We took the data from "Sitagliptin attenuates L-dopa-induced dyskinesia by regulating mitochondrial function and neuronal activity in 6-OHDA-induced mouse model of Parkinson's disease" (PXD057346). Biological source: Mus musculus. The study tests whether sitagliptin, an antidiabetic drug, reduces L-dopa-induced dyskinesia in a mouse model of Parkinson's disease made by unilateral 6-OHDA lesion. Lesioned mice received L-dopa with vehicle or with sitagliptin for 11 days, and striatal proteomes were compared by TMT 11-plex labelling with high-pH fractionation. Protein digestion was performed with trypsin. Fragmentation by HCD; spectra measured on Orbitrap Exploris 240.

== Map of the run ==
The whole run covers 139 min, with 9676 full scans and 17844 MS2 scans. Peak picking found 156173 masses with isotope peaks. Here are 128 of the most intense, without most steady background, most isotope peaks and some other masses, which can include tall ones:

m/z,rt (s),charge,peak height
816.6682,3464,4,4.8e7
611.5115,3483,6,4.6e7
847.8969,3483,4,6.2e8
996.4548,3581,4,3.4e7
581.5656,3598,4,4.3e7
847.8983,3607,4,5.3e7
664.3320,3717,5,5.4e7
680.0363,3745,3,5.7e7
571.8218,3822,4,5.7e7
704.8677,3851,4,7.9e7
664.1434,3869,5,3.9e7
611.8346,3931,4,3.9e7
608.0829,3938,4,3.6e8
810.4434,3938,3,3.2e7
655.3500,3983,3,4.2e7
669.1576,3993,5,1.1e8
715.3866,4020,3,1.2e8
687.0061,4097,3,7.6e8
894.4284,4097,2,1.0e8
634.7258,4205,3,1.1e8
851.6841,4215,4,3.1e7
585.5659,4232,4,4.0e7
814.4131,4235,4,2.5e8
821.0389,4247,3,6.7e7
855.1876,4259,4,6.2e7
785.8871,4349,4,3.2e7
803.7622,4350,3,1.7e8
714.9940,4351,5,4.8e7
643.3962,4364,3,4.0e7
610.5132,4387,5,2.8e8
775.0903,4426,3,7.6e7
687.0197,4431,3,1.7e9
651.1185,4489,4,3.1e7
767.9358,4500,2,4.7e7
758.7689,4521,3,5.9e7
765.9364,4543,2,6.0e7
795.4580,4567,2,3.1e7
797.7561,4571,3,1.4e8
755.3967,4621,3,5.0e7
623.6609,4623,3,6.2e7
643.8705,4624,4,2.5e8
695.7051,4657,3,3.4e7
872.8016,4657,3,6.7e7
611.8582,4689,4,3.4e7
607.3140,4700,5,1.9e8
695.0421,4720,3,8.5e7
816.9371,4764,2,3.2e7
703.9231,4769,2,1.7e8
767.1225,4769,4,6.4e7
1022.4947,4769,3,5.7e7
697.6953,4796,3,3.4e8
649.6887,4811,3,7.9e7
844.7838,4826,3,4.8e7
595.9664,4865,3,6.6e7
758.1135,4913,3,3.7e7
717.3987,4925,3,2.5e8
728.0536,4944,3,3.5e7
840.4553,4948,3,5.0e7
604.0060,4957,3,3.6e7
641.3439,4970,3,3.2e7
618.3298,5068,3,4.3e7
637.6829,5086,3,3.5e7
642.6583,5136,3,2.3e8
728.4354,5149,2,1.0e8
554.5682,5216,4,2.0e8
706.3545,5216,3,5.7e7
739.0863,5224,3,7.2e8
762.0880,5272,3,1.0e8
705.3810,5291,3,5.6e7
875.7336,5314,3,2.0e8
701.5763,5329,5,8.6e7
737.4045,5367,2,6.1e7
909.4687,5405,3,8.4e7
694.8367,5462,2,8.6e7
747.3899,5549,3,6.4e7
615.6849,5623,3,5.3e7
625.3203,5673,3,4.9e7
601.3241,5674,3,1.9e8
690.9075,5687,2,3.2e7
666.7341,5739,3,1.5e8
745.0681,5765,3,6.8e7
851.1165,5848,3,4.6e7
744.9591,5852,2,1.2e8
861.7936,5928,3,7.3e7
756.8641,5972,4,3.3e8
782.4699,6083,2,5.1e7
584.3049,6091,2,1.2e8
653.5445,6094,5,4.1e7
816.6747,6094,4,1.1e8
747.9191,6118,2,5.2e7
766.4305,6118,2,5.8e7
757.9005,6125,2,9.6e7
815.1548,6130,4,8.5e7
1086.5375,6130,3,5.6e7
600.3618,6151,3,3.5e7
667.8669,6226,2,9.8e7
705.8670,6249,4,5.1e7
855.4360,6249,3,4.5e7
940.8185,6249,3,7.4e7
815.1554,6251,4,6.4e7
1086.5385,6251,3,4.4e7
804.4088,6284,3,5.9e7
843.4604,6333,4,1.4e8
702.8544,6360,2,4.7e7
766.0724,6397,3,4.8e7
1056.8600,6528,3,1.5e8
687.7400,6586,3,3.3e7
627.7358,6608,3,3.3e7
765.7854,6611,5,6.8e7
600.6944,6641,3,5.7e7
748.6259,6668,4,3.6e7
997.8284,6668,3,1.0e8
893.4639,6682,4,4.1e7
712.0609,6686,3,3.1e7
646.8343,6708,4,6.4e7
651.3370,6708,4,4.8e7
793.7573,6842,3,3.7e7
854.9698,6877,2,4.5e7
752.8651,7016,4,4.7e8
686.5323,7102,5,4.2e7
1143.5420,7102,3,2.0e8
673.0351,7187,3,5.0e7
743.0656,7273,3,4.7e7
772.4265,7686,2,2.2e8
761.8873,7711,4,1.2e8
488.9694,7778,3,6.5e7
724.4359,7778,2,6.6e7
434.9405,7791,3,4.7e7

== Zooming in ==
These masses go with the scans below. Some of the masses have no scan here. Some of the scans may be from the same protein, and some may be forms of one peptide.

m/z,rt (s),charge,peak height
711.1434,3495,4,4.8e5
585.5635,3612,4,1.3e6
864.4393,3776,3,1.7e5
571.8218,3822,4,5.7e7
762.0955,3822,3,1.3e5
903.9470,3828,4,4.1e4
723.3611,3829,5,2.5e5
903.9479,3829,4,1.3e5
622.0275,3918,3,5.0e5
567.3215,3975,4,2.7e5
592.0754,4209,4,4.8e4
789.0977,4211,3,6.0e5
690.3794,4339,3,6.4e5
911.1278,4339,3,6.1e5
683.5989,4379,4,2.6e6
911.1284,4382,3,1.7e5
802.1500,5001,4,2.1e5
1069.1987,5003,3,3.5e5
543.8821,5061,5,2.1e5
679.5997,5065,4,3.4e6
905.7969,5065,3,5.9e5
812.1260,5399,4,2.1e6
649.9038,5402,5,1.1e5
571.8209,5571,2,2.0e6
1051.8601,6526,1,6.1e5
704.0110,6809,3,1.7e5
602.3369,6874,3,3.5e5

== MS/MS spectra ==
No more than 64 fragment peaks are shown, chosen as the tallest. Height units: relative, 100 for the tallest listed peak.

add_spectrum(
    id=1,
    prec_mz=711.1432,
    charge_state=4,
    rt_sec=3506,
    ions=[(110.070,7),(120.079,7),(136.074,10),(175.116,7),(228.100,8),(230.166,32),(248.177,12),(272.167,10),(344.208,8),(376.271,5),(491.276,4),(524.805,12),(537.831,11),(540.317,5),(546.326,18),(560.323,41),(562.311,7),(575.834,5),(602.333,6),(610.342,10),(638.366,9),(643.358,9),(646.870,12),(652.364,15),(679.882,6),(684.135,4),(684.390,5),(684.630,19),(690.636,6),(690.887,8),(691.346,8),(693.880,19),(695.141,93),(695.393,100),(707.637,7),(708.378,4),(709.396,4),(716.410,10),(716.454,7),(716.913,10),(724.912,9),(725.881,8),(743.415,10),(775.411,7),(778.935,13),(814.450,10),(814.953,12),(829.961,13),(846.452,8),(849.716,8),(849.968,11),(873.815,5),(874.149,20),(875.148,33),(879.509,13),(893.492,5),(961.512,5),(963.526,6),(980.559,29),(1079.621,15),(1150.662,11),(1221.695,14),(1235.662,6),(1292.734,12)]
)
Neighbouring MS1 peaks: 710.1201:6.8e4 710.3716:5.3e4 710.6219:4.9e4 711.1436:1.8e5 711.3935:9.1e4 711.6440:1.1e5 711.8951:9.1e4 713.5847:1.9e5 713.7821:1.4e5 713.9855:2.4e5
Explained peaks:
mz,ion
695.393,p-CH4SO++++ 13C
695.141,p-CH4SO++++
560.323,b6++
230.166,cleaved tag
980.559,y6
1079.621,y7
652.364,b8++
1221.695,y9
879.509,y5
1292.734,y10
646.870,y10++
524.805,b5++
1150.662,y8
272.167,y2
136.074,immonium Y
643.358,b8-H2O++
691.346,b4
725.881,b9++
344.208,b1
846.452,b12++
775.411,b10++
120.079,immonium F
562.311,b3
175.116,y1
716.454,y4
963.526,y6-NH3
540.317,y7++
575.834,y8++
491.276,b2
709.396,int(TYSK[+229.1629])
Call: [+229.1629]-NFAEK[+229.1629]APSM[+15.9949]VAAAVTYSK[+229.1629]PR (confidence 99%)
Source protein: ATP synthase F(0) complex subunit g, mitochondrial (Atp5mg, Q9CPQ8)

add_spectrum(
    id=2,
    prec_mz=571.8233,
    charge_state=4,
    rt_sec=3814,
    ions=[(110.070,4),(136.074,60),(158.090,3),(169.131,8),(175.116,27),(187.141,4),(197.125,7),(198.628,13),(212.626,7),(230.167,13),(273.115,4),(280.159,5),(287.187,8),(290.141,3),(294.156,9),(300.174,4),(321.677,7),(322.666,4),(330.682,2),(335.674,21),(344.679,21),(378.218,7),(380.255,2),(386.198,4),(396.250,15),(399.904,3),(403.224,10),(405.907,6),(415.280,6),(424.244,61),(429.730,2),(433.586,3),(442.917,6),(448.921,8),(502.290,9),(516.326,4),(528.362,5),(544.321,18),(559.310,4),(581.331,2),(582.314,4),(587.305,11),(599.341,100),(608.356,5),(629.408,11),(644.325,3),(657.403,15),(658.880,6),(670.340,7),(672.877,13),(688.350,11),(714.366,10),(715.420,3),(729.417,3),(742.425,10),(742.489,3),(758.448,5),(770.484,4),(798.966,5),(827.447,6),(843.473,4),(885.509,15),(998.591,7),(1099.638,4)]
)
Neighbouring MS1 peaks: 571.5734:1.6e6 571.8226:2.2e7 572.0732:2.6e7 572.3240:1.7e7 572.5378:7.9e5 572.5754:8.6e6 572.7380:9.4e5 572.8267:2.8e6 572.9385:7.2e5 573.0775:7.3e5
Explained peaks:
mz,ion
599.341,y5
424.244,b2
136.074,immonium Y
175.116,y1
344.679,b4++
335.674,b4-H2O++
544.321,int(GK[+229.1629]E)
396.250,a2
657.403,int(IGK[+229.1629]E)
672.877,b8++
230.167,cleaved tag
629.408,int(TIGK[+229.1629])
587.305,b3
688.350,b4
403.224,y3
742.425,y11++
714.366,y6
294.156,b3++
502.290,y4
169.131,int(PV-CO)
287.187,b1
448.921,b8+++
197.125,int(PV)
212.626,b2++
670.340,b4-H2O
827.447,y7
415.280,int(GK[+229.1629])
405.907,b7+++
608.356,b7++
798.966,y12++
528.362,int(IGK[+229.1629])
559.310,a3
582.314,y5-NH3
386.198,y3-NH3
300.174,y5++
273.115,y2-NH3
843.473,b11++
110.070,immonium H
729.417,b9++
290.141,y2
158.090,y1-NH3
581.331,y5-H2O
429.730,b6++
Call: [+229.1629]-GHYTIGK[+229.1629]EIIDPVLDR (confidence 99%)
Source protein: Tubulin alpha-4A chain (Tuba4a, P68368)

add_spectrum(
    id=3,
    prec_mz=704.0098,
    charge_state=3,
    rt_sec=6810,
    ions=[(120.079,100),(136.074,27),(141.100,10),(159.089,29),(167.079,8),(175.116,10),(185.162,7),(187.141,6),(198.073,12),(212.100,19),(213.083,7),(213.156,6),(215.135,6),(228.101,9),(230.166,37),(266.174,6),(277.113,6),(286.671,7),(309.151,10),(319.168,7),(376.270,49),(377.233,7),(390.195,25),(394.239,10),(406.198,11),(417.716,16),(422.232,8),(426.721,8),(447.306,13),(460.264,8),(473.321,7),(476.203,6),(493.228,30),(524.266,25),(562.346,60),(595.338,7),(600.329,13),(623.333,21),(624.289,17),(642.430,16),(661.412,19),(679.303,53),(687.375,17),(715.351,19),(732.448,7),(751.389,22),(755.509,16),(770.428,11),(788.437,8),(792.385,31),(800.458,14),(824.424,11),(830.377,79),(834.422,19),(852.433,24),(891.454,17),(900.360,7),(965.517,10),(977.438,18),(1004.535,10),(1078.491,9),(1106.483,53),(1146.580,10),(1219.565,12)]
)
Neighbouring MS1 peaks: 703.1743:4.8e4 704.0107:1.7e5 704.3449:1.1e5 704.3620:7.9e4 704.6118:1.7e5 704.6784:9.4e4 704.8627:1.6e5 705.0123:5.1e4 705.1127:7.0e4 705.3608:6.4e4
Explained peaks:
mz,ion
120.079,immonium F
830.377,b5
1106.483,b7
679.303,y6
230.166,cleaved tag
792.385,y7
493.228,y5
159.089,immonium W
390.195,b1
715.351,b4
977.438,b6
891.454,y8
600.329,b3
1219.565,b8
406.198,y4
175.116,y1
1004.535,y9
1078.491,a7
185.162,int(LV-CO)
319.168,y3
277.113,int(FE)
476.203,y5-NH3
213.156,int(LV)
Call: [+229.1629]-C[+57.0215]PLDDFELVLWSSGSR (confidence 99%)
Source protein: DNA topoisomerase 3-beta-1 (Top3b, Q9Z321)

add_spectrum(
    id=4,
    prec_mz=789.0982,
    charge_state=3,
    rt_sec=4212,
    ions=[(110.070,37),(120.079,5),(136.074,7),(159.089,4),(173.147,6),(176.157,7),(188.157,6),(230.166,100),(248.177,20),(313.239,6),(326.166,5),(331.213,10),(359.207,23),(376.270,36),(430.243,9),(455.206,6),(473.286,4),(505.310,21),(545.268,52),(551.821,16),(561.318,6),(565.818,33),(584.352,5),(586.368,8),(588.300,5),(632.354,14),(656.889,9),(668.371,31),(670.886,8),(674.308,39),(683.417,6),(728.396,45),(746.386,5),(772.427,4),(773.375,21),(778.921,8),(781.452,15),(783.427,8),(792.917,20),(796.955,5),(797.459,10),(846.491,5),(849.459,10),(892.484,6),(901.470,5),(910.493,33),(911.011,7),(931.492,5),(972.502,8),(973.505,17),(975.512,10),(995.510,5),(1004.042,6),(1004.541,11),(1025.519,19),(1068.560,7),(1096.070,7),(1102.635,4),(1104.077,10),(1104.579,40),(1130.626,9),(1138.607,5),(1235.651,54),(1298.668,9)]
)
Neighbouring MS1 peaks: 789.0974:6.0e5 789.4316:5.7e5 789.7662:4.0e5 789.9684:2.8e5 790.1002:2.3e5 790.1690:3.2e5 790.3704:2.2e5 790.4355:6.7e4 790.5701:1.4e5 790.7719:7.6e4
Explained peaks:
mz,ion
230.166,cleaved tag
1235.651,y8
545.268,b3
728.396,b9++
674.308,b4
376.270,y1
565.818,b6++
910.493,y5
668.371,y3
359.207,b1
773.375,b5
505.310,y2
792.917,b10++
1025.519,y6
781.452,y4
1004.541,y13++ 13C
331.213,a1
849.459,b11++
797.459,y9++ 13C
1130.626,b6
430.243,b2
586.368,int(EVK[+229.1629])
783.427,p-NH3+++
670.886,b8++
911.011,y11++
136.074,immonium Y
683.417,int(EVK[+229.1629]P)
1004.042,y13++
892.484,y5-H2O
455.206,int(PLDE)
796.955,y9++
326.166,int(PLD)
1138.607,y7
846.491,y10++
995.510,b13++
1102.635,a6
Call: [+229.1629]-EADEVK[+229.1629]PLDELYEK[+229.1629] (confidence 99%)
Source protein: Sodium channel protein type 8 subunit alpha (Scn8a, Q9WTU3)

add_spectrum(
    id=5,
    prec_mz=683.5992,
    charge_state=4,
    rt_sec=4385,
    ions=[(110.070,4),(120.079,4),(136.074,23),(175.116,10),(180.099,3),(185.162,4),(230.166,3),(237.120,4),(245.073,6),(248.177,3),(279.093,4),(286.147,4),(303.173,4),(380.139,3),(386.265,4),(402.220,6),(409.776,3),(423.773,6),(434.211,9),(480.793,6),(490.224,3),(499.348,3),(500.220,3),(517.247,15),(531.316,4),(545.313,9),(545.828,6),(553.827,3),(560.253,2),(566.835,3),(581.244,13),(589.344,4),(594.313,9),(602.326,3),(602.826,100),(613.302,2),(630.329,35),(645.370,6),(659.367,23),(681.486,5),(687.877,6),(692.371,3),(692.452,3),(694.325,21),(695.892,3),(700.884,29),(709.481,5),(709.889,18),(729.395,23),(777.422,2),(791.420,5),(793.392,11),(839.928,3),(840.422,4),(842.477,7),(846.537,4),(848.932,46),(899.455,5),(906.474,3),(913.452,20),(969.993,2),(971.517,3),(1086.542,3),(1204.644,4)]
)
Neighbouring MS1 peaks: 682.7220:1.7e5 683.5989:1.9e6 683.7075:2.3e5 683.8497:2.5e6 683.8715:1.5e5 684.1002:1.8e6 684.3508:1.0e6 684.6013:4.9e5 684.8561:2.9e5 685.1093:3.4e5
Explained peaks:
mz,ion
602.826,b8++
848.932,b12++
630.329,y5-CH4SO
700.884,b10-H2O++
659.367,b9++
136.074,immonium Y
729.395,y6-CH4SO
694.325,y5
913.452,b13++
709.889,b10++
517.247,y4-CH4SO
581.244,y4
793.392,y6
175.116,y1
434.211,y3
545.313,b7++
594.313,b8-NH3++
842.477,y7-CH4SO
402.220,b8+++
480.793,b6++
423.773,b5++
245.073,int(ED)
709.481,b4
791.420,b11++
681.486,a4
386.265,b1
1204.644,b8
846.537,b5
279.093,int(YD)
286.147,y2-NH3
110.070,immonium H
840.422,b12-NH3++
303.173,y2
1086.542,y9-CH4SO
971.517,y8-CH4SO
692.452,b4-NH3
839.928,b12-H2O++
906.474,y7
499.348,b2
380.139,int(TYD)
230.166,cleaved tag
969.993,b14++
Call: [+229.1629]-RIPIHNEDITYDELVLM[+15.9949]MQR (confidence 85%) or [+229.1629]-RIPIHNEDITYDELVLMM[+15.9949]QR (confidence 10%)
The fragments leave the site open.
Source protein: TFG protein (Tfg, Q9Z1A1)

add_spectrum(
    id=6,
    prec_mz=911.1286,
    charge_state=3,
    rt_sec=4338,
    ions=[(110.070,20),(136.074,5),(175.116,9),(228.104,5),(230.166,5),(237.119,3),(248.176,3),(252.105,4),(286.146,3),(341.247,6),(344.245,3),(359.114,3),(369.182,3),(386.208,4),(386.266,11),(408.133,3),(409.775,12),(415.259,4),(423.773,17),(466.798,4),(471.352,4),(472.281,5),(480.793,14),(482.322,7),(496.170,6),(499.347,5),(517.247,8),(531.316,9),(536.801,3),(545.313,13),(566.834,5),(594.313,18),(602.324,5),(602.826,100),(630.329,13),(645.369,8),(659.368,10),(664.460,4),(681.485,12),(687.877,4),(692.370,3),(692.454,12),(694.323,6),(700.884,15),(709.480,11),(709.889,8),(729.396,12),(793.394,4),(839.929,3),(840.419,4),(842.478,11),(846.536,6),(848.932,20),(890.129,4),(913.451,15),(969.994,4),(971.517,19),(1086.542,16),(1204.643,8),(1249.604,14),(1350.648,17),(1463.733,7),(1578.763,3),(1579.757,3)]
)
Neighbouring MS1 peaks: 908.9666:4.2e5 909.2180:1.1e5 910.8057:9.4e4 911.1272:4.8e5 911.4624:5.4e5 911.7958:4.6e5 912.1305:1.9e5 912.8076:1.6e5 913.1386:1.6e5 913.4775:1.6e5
Same neutral mass as scan 5, in a different charge state. A modification may sit on another residue here, which would move the fragments between the two sites. Recurring here: that scan's b9++, b10++, b12++, b13++, b14++, y1, y5 and y6.
Explained peaks:
mz,ion
602.826,b8++
110.070,immonium H
848.932,b12++
971.517,y8-CH4SO
594.313,b8-NH3++
423.773,b5++
1350.648,y11-CH4SO
1086.542,y9-CH4SO
913.451,b13++
700.884,b10-H2O++
480.793,b6++
1249.604,y10-CH4SO
545.313,b7++
630.329,y5-CH4SO
729.396,y6-CH4SO
681.485,a4
692.454,b4-NH3
709.480,b4
842.478,y7-CH4SO
386.266,b1
659.368,b9++
175.116,y1
709.889,b10++
1204.643,b8
517.247,y4-CH4SO
482.322,b2-NH3
1463.733,y12-CH4SO
694.323,y5
496.170,int(HNED)
846.536,b5
472.281,b6-NH3++
230.166,cleaved tag
499.347,b2
136.074,immonium Y
386.208,y3-CH4SO
840.419,b12-NH3++
793.394,y6
415.259,b5-NH3++
471.352,a2
252.105,int(HN)
969.994,b14++
536.801,b7-NH3++
1579.757,y13-CH4SO 13C
408.133,int(YDE)
359.114,int(NED)
286.146,y2-NH3
1578.763,y13-CH4SO
839.929,b12-H2O++
Call: [+229.1629]-RIPIHNEDITYDELVLMM[+15.9949]QR (confidence 55%) or [+229.1629]-RIPIHNEDITYDELVLM[+15.9949]MQR (confidence 40%)
The fragments leave the site open.
Source protein: TFG protein (Tfg, Q9Z1A1)

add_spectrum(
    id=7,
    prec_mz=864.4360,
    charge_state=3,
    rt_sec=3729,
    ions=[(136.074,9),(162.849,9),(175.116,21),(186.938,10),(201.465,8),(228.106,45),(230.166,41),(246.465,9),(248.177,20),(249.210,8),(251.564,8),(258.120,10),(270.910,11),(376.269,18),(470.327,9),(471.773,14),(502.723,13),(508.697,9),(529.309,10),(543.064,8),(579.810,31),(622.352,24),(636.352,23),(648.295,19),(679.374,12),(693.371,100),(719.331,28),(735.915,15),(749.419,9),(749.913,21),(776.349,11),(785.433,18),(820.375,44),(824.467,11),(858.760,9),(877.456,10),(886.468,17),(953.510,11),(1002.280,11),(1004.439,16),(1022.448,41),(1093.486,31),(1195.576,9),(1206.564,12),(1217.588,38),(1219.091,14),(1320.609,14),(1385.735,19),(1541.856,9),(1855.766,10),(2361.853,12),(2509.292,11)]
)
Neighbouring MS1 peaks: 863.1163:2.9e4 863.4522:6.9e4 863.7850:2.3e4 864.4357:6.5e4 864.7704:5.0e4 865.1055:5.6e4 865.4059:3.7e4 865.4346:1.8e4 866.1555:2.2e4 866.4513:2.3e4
Explained peaks:
mz,ion
693.371,b10++
820.375,y8
230.166,cleaved tag
1022.448,y9
579.810,b8++
1093.486,y10
719.331,y7
636.352,b9++
175.116,y1
749.913,b11++
1385.735,b10
648.295,y6
785.433,b12++
886.468,b13++
1004.439,y9-H2O
1320.609,y12
502.723,y9-H2O++
1206.564,y11
953.510,b6-NH3
824.467,b5-NH3
877.456,b13-H2O++
858.760,p-NH3+++
Call: [+229.1629]-VNERIETSINLAW[+15.9949]TAGSNNTR (confidence 40%) or none of these (confidence 60%)
Source protein: Non-selective voltage-gated ion channel VDAC3 (Vdac3, Q60931), if the peptide is right

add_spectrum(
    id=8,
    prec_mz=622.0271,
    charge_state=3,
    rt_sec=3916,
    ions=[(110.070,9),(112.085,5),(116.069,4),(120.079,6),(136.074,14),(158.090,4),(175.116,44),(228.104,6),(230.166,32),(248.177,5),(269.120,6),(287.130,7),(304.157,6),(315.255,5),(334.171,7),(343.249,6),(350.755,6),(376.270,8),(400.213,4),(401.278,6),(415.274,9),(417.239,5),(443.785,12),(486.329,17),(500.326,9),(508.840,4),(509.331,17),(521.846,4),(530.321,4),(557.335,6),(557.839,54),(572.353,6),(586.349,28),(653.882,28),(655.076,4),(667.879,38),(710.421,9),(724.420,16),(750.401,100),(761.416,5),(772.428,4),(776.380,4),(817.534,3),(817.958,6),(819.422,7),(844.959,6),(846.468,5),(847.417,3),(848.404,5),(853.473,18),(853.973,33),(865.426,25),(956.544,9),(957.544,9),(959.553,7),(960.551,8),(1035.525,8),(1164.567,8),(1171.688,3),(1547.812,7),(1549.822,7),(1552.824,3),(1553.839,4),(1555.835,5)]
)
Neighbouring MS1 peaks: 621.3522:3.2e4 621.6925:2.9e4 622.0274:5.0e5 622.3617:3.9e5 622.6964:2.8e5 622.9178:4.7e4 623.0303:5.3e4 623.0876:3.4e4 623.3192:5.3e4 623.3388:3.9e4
Explained peaks:
mz,ion
750.401,y6
557.839,b6++
175.116,y1
667.879,b8++
230.166,cleaved tag
586.349,b7++
865.426,y7
724.420,b9++
136.074,immonium Y
443.785,b4++
500.326,b5++
415.274,b3++
1035.525,y9
1164.567,y10
334.171,int(GYL)
287.130,y2-NH3
304.157,y2
343.249,b1
350.755,b2++
761.416,y11++
315.255,a1
112.085,immonium R-NH3
848.404,y7-NH3
417.239,y3
158.090,y1-NH3
400.213,y3-NH3
530.321,y4
1171.688,b7
847.417,y7-H2O
Call: [+229.1629]-LK[+229.1629]EGLN[+0.9840]GYLIER (confidence 99%)
Source protein: NACHT and WD repeat domain-containing protein 2 (Nwd2, Q6P5U7)

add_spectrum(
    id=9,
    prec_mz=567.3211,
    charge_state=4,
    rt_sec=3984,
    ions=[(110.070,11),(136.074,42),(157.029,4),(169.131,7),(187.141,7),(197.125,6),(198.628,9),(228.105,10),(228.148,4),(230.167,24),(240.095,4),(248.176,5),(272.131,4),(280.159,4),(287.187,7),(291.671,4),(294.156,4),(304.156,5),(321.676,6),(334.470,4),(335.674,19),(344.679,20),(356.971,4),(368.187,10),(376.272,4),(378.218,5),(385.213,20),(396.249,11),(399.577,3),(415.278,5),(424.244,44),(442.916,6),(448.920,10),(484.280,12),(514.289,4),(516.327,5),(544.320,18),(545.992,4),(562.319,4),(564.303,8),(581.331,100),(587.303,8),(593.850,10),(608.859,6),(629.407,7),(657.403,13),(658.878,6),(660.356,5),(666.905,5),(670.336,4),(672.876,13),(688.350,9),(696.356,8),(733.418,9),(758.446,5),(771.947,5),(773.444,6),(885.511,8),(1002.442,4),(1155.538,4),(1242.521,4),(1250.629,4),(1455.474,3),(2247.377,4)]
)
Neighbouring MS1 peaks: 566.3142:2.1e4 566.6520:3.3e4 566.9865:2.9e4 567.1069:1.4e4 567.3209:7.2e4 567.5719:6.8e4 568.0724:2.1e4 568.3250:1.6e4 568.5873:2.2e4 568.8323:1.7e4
Against scan 2, this peptide measures about 18.01 Da lighter. Shared peaks include scan 2's b1, b2, b3, b3++, b4, b4++, b8++ and b8+++. Shifted by that mass: that scan's y2 to 272.131, y3 to 385.213, y4 to 484.280, y5 to 581.331, y6 to 696.356.
Explained peaks:
mz,ion
581.331,y5
424.244,b2
136.074,immonium Y
230.167,cleaved tag
385.213,y3
344.679,b4++
335.674,b4-H2O++
544.320,int(GK[+229.1629]E)
657.403,int(IGK[+229.1629]E)
672.876,b8++
484.280,y4
110.070,immonium H
396.249,a2
368.187,y3-NH3
448.920,b8+++
688.350,b4
733.418,y11++
564.303,y5-NH3
587.303,b3
696.356,y6
169.131,int(PV-CO)
287.187,b1
629.407,int(TIGK[+229.1629])
197.125,int(PV)
415.278,int(GK[+229.1629])
660.356,a4
272.131,y2
294.156,b3++
670.336,b4-H2O
Call: [+229.1629]-GHYTIGK[+229.1629]EIIDPVLD[-18.0106]R (confidence 85%) or none of these (confidence 15%)
Source protein: Tubulin alpha-4A chain (Tuba4a, P68368)

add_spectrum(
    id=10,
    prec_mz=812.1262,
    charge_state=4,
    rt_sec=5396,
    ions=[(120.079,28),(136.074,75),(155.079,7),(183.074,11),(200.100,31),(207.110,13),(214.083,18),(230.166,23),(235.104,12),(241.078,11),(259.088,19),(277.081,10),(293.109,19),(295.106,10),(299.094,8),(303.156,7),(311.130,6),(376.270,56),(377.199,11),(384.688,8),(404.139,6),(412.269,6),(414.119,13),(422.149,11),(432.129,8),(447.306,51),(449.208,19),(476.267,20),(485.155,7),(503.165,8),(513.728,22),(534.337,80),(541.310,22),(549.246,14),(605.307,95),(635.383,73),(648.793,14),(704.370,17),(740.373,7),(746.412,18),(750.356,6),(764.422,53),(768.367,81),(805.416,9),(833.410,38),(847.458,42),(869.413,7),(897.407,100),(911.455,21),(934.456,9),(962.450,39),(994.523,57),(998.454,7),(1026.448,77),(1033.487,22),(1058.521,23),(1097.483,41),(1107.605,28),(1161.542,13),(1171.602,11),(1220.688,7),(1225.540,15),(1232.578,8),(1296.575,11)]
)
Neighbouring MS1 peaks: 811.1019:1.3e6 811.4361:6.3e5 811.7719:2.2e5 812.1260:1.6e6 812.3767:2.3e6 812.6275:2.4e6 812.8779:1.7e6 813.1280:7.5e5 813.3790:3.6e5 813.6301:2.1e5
Explained peaks:
mz,ion
897.407,b5
605.307,b3
768.367,b4
534.337,y3
1026.448,b6
136.074,immonium Y
635.383,y4
994.523,y7-CH4SO
376.270,y1
764.422,y5
447.306,y2
847.458,y6-CH4SO
1097.483,b7
962.450,b6-CH4SO
833.410,b5-CH4SO
200.100,int(AQ)
1107.605,y8-CH4SO
120.079,immonium F
230.166,cleaved tag
1058.521,y7
1033.487,b7-CH4SO
541.310,b3-CH4SO
911.455,y6
476.267,b2
293.109,int(EY)
259.088,int(EE)
746.412,y5-H2O
704.370,b4-CH4SO
1225.540,b8
207.110,int(AY-CO)
1161.542,b8-CH4SO
235.104,int(AY)
1171.602,y8
241.078,int(EE-H2O)
377.199,b1
422.149,int(EYE)
1296.575,b9
295.106,int(FM[+15.9949])
277.081,int(M[+15.9949]E)
432.129,int(DDNS)
1232.578,b9-CH4SO
1220.688,y9-CH4SO
740.373,a4
998.454,a6
869.413,a5
750.356,b4-H2O
412.269,b2-CH4SO
404.139,int(EYE-H2O)
Call: [+229.1629]-M[+15.9949]VEYEEAQAYADDNSLLFM[+15.9949]ETSAK[+229.1629] (confidence 99%)
Source protein: Ras-related protein Rab-5B (Rab5b, P61021)

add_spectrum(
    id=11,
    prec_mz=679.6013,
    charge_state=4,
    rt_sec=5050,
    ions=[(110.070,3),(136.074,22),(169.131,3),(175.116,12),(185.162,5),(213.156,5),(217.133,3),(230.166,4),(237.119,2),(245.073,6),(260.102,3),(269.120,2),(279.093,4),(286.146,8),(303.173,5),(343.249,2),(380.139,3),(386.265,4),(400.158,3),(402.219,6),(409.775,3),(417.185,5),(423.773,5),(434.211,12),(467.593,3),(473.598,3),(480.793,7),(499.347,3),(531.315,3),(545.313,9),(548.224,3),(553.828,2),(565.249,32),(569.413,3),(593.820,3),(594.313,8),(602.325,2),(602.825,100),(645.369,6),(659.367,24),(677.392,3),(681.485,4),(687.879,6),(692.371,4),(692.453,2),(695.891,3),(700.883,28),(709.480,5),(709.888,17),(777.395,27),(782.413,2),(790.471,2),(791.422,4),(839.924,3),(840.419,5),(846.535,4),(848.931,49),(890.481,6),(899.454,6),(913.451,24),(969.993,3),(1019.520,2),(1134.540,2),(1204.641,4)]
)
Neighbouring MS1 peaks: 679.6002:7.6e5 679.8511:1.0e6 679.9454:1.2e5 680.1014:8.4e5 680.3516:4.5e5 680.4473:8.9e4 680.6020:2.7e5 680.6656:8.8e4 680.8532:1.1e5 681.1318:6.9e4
Relative to scan 5, this peptide measures about 15.99 Da lighter. The peaks in common include scan 5's b10++, b11++, b12++, b13++, b14++, y1, y2 and y3. Moved by the same mass: scan 5's y4 to 565.249, y6 to 777.395, y7 to 890.481.
Explained peaks:
mz,ion
602.825,b8++
848.931,b12++
565.249,y4
700.883,b10-H2O++
777.395,y6
659.367,b9++
913.451,b13++
136.074,immonium Y
709.888,b10++
434.211,y3
175.116,y1
545.313,b7++
594.313,b8-NH3++
286.146,y2-NH3
480.793,b6++
890.481,y7
402.219,b8+++
245.073,int(ED)
840.419,b12-NH3++
709.480,b4
423.773,b5++
213.156,int(LV)
185.162,int(LV-CO)
417.185,y3-NH3
303.173,y2
791.422,b11++
230.166,cleaved tag
279.093,int(YD)
846.535,b5
681.485,a4
1204.641,b8
386.265,b1
110.070,immonium H
260.102,int(MQ)
548.224,y4-NH3
839.924,b12-H2O++
499.347,b2
473.598,b10+++
593.820,b8-H2O++
380.139,int(TYD)
969.993,b14++
1019.520,y8
692.453,b4-NH3
782.413,b11-H2O++
1134.540,y9
Call: [+229.1629]-RIPIHNEDITYDELVLMMQR (confidence 99%)
Source protein: TFG protein (Tfg, Q9Z1A1)

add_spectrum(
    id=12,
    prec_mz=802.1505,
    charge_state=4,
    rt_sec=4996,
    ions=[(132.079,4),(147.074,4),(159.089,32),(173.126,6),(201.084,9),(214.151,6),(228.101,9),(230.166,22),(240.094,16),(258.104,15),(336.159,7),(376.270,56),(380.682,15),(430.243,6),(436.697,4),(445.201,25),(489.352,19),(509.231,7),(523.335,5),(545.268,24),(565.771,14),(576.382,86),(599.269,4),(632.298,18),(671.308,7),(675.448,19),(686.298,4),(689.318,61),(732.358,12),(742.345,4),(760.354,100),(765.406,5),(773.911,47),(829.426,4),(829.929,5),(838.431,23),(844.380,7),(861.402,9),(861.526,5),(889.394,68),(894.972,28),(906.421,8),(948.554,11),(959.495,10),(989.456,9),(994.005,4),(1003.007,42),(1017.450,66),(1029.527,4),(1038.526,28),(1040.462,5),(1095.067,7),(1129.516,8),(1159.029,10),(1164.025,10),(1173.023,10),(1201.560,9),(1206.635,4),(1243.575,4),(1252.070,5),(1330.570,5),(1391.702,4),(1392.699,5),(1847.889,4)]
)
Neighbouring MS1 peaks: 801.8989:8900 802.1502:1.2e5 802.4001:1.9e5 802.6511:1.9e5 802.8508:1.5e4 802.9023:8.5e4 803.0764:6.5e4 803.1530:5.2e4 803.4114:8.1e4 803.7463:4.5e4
Explained peaks:
mz,ion
760.354,b6
576.382,y3
889.394,b7
1017.450,b8
689.318,b5
376.270,y1
773.911,y11++
1003.007,y15++
159.089,immonium W
1038.526,y16++
894.972,y13++
545.268,b3
838.431,y12++
230.166,cleaved tag
489.352,y2
675.448,y4
632.298,b4
240.094,int(EQ-H2O)
258.104,int(EQ)
732.358,a6
948.554,y6
1164.025,b20-H2O++
959.495,y14++
1173.023,b20++
201.084,int(AE)
1201.560,b10
861.402,a7
989.456,a8
1129.516,b19++
1095.067,y17++
671.308,b5-H2O
430.243,b2
861.526,y5
829.929,y12-H2O++ 13C
599.269,int(PSREE)
1029.527,y16-H2O++
742.345,b6-H2O
994.005,y15-H2O++
1206.635,y8
686.298,int(PSREES)
829.426,y12-H2O++
Call: [+229.1629]-AEDSGAEQLASEIEPSREESWVSIK[+229.1629] (confidence 99%)
Source protein: A-kinase anchor protein 12 (Akap12, Q9WTQ5)

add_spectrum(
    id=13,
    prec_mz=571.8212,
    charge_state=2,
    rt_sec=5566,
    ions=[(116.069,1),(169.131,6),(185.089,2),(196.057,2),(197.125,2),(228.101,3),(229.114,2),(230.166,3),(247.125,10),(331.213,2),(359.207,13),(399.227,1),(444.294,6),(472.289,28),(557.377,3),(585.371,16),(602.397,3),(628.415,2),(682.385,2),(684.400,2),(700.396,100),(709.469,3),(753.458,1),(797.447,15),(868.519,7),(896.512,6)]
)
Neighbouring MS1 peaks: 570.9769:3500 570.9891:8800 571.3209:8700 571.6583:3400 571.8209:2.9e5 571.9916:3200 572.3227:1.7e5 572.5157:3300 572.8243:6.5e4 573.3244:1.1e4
Explained peaks:
mz,ion
700.396,b4
472.289,b2
585.371,b3
797.447,b5
359.207,b1
247.125,y2
868.519,a6
444.294,a2
896.512,b6
169.131,int(PV-CO)
557.377,a3
230.166,cleaved tag
197.125,int(PV)
682.385,b4-H2O
331.213,a1
229.114,y2-H2O
Call: [+229.1629]-EIIDPVLD (confidence 99%)
Source protein: Tubulin alpha-4A chain (Tuba4a, P68368)

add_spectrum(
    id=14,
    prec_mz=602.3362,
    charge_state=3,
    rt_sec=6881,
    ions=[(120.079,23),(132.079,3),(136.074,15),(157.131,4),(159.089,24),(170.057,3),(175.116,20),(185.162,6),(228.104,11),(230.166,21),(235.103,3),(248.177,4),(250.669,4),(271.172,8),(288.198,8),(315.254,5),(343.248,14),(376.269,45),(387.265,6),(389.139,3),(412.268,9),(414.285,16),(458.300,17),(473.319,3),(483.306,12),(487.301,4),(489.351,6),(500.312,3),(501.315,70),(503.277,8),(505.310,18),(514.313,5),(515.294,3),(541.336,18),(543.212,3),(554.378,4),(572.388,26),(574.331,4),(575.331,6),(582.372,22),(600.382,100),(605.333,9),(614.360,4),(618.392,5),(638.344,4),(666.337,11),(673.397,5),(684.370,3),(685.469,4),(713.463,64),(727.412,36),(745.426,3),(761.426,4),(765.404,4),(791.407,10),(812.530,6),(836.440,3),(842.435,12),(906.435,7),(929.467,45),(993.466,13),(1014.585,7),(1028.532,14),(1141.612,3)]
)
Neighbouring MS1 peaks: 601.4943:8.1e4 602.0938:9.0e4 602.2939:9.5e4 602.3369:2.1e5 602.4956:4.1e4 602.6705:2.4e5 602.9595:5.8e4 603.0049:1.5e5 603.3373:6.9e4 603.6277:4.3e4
Explained peaks:
mz,ion
600.382,b4
501.315,b3
713.463,b5
929.467,y8-CH4SO
727.412,y6-CH4SO
572.388,a4
159.089,immonium W
582.372,b4-H2O
230.166,cleaved tag
175.116,y1
541.336,y5-CH4SO
458.300,y4
414.285,b2
343.248,b1
1028.532,y9-CH4SO
993.466,y8
483.306,b3-H2O
842.435,y7-CH4SO
791.407,y6
605.333,y5
288.198,y2
271.172,y2-NH3
906.435,y7
1014.585,b8
812.530,b6
387.265,y3
315.254,a1
685.469,a5
389.139,int(SDW)
473.319,a3
1141.612,y10-CH4SO
Call: [+229.1629]-LASVLVSDWM[+15.9949]AVIR (confidence 99%)
Source protein: Serine/threonine-protein phosphatase 1 regulatory subunit 10 (Ppp1r10, Q80W00)

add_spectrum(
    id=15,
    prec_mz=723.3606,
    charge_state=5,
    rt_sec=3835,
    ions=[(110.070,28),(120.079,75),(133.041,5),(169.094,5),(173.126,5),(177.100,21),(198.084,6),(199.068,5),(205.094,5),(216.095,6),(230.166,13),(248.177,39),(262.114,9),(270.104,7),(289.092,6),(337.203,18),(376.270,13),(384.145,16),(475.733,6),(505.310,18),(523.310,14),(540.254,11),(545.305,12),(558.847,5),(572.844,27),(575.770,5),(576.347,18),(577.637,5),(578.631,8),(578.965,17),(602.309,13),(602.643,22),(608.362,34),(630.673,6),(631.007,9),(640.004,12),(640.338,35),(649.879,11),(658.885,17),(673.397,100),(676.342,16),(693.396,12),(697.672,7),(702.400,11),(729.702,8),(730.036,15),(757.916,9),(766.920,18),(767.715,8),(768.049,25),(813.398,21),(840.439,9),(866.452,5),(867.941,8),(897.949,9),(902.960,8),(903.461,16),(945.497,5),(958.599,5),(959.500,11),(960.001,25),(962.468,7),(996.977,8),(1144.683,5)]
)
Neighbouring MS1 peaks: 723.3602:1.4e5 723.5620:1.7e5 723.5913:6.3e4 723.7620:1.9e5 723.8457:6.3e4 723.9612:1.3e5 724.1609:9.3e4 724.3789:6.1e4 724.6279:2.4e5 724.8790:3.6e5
Explained peaks:
mz,ion
673.397,y4
608.362,b7++
572.844,b6++
505.310,y2
576.347,y3
337.203,y4++
766.920,b10++
658.885,b8++
523.310,b5++
230.166,cleaved tag
376.270,y1
693.396,b9-H2O++
649.879,b8-H2O++
702.400,b9++
897.949,b12++
840.439,b11++
757.916,b10-H2O++
996.977,b14-H2O++
962.468,b13++
289.092,int(C[+57.0215]AG)
1144.683,b6
133.041,immonium C(cam)
Call: [+229.1629]-K[+229.1629]VEETVATSEM[+15.9949]DESLEC[+57.0215]AGAQSLPAEK[+229.1629] (confidence 99%)
Source protein: A-kinase anchor protein 12 (Akap12, Q9WTQ5)

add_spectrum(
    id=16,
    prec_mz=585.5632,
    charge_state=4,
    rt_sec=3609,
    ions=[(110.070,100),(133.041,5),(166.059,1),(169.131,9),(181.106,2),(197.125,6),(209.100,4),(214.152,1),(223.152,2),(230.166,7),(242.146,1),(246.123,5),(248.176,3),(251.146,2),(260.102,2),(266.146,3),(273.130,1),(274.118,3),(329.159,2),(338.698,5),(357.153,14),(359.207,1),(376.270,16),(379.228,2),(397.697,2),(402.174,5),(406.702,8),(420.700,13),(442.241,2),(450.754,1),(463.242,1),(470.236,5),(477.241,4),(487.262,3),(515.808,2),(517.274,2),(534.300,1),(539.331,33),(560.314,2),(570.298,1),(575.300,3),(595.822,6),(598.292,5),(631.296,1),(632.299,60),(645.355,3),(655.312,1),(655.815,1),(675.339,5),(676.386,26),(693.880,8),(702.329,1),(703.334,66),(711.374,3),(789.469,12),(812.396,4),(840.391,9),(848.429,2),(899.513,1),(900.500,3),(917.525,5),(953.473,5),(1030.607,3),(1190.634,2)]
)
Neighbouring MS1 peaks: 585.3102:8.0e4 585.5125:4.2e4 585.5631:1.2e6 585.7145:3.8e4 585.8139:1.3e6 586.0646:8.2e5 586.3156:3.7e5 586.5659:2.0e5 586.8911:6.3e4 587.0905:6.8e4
Explained peaks:
mz,ion
110.070,immonium H
703.334,b5
632.299,b4
539.331,y2
676.386,y3
376.270,y1
357.153,int(PVC[+57.0215])
420.700,b6++
789.469,y4
169.131,int(PV-CO)
840.391,b6
693.880,y9++
230.166,cleaved tag
595.822,y7++
197.125,int(PV)
402.174,int(C[+57.0215]LQ)
598.292,int(PVC[+57.0215]LQ)
675.339,a5
917.525,y5
470.236,int(LPVC[+57.0215])
246.123,int(C[+57.0215]L-CO)
133.041,immonium C(cam)
338.698,y3++
953.473,b7
477.241,b7++
209.100,int(AH)
812.396,a6
274.118,int(C[+57.0215]L)
1030.607,y6
645.355,y8++
900.500,y5-NH3
711.374,int(PVC[+57.0215]LQL)
575.300,b9++
223.152,int(HL-CO)
260.102,int(VC[+57.0215])
251.146,int(HL)
1190.634,y7
517.274,b3
181.106,int(AH-CO)
515.808,y6++
242.146,int(LQ)
655.815,b10++ 13C
655.312,b10++
359.207,b1
214.152,int(LQ-CO)
450.754,y5-NH3++
Call: [+229.1629]-EGTDAHLPVC[+57.0215]LQLHYK[+229.1629] (confidence 99%)
Source protein: Autophagy-related protein 2 homolog B (Atg2b, Q80XK6)

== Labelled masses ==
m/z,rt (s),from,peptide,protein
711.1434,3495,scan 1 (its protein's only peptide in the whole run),[+229.1629]-NFAEK[+229.1629]APSM[+15.9949]VAAAVTYSK[+229.1629]PR,Atp5mg (rests on one peptide)
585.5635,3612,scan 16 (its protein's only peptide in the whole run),[+229.1629]-EGTDAHLPVC[+57.0215]LQLHYK[+229.1629],Atg2b (rests on one peptide)
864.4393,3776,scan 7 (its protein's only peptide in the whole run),[+229.1629]-VNERIETSINLAW[+15.9949]TAGSNNTR (only a guess),"Vdac3, if the peptide is right (rests on one peptide)"
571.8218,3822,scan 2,[+229.1629]-GHYTIGK[+229.1629]EIIDPVLDR,Tuba4a
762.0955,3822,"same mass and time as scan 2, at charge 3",[+229.1629]-GHYTIGK[+229.1629]EIIDPVLDR,Tuba4a
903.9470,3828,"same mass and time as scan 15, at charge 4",[+229.1629]-K[+229.1629]VEETVATSEM[+15.9949]DESLEC[+57.0215]AGAQSLPAEK[+229.1629],Akap12
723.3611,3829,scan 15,[+229.1629]-K[+229.1629]VEETVATSEM[+15.9949]DESLEC[+57.0215]AGAQSLPAEK[+229.1629],Akap12
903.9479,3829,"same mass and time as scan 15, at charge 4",[+229.1629]-K[+229.1629]VEETVATSEM[+15.9949]DESLEC[+57.0215]AGAQSLPAEK[+229.1629],Akap12
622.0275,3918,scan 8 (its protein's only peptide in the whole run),[+229.1629]-LK[+229.1629]EGLN[+0.9840]GYLIER,Nwd2 (rests on one peptide)
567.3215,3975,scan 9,[+229.1629]-GHYTIGK[+229.1629]EIIDPVLD[-18.0106]R,Tuba4a
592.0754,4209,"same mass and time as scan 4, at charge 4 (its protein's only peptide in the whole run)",[+229.1629]-EADEVK[+229.1629]PLDELYEK[+229.1629],Scn8a (rests on one peptide)
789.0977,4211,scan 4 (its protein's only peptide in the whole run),[+229.1629]-EADEVK[+229.1629]PLDELYEK[+229.1629],Scn8a (rests on one peptide)
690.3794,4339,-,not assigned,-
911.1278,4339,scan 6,[+229.1629]-RIPIHNEDITYDELVLMM[+15.9949]QR (site uncertain),Tfg
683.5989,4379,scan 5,[+229.1629]-RIPIHNEDITYDELVLM[+15.9949]MQR (site uncertain),Tfg
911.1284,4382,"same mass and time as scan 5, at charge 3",[+229.1629]-RIPIHNEDITYDELVLM[+15.9949]MQR (site uncertain),Tfg
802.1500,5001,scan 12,[+229.1629]-AEDSGAEQLASEIEPSREESWVSIK[+229.1629],Akap12
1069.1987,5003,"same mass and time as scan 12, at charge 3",[+229.1629]-AEDSGAEQLASEIEPSREESWVSIK[+229.1629],Akap12
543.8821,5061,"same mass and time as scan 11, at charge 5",[+229.1629]-RIPIHNEDITYDELVLMMQR,Tfg
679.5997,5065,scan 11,[+229.1629]-RIPIHNEDITYDELVLMMQR,Tfg
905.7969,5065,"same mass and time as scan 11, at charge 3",[+229.1629]-RIPIHNEDITYDELVLMMQR,Tfg
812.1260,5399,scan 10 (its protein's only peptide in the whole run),[+229.1629]-M[+15.9949]VEYEEAQAYADDNSLLFM[+15.9949]ETSAK[+229.1629],Rab5b (rests on one peptide)
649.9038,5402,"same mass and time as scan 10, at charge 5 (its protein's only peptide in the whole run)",[+229.1629]-M[+15.9949]VEYEEAQAYADDNSLLFM[+15.9949]ETSAK[+229.1629],Rab5b (rests on one peptide)
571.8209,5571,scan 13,[+229.1629]-EIIDPVLD,Tuba4a
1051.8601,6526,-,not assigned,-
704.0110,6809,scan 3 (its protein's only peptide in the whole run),[+229.1629]-C[+57.0215]PLDDFELVLWSSGSR,Top3b (rests on one peptide)
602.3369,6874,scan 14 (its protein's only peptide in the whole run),[+229.1629]-LASVLVSDWM[+15.9949]AVIR,Ppp1r10 (rests on one peptide)

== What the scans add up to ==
- Scans 2, 9 and 13: 2 peptides of Tubulin alpha-4A chain (Tuba4a, P68368). These scans cover residues 106-121 of its 448 residues.
- Scans 12 and 15: 2 peptides of A-kinase anchor protein 12 (Akap12, Q9WTQ5). These scans cover residues 764-788 and 1387-1413 of its 1684 residues.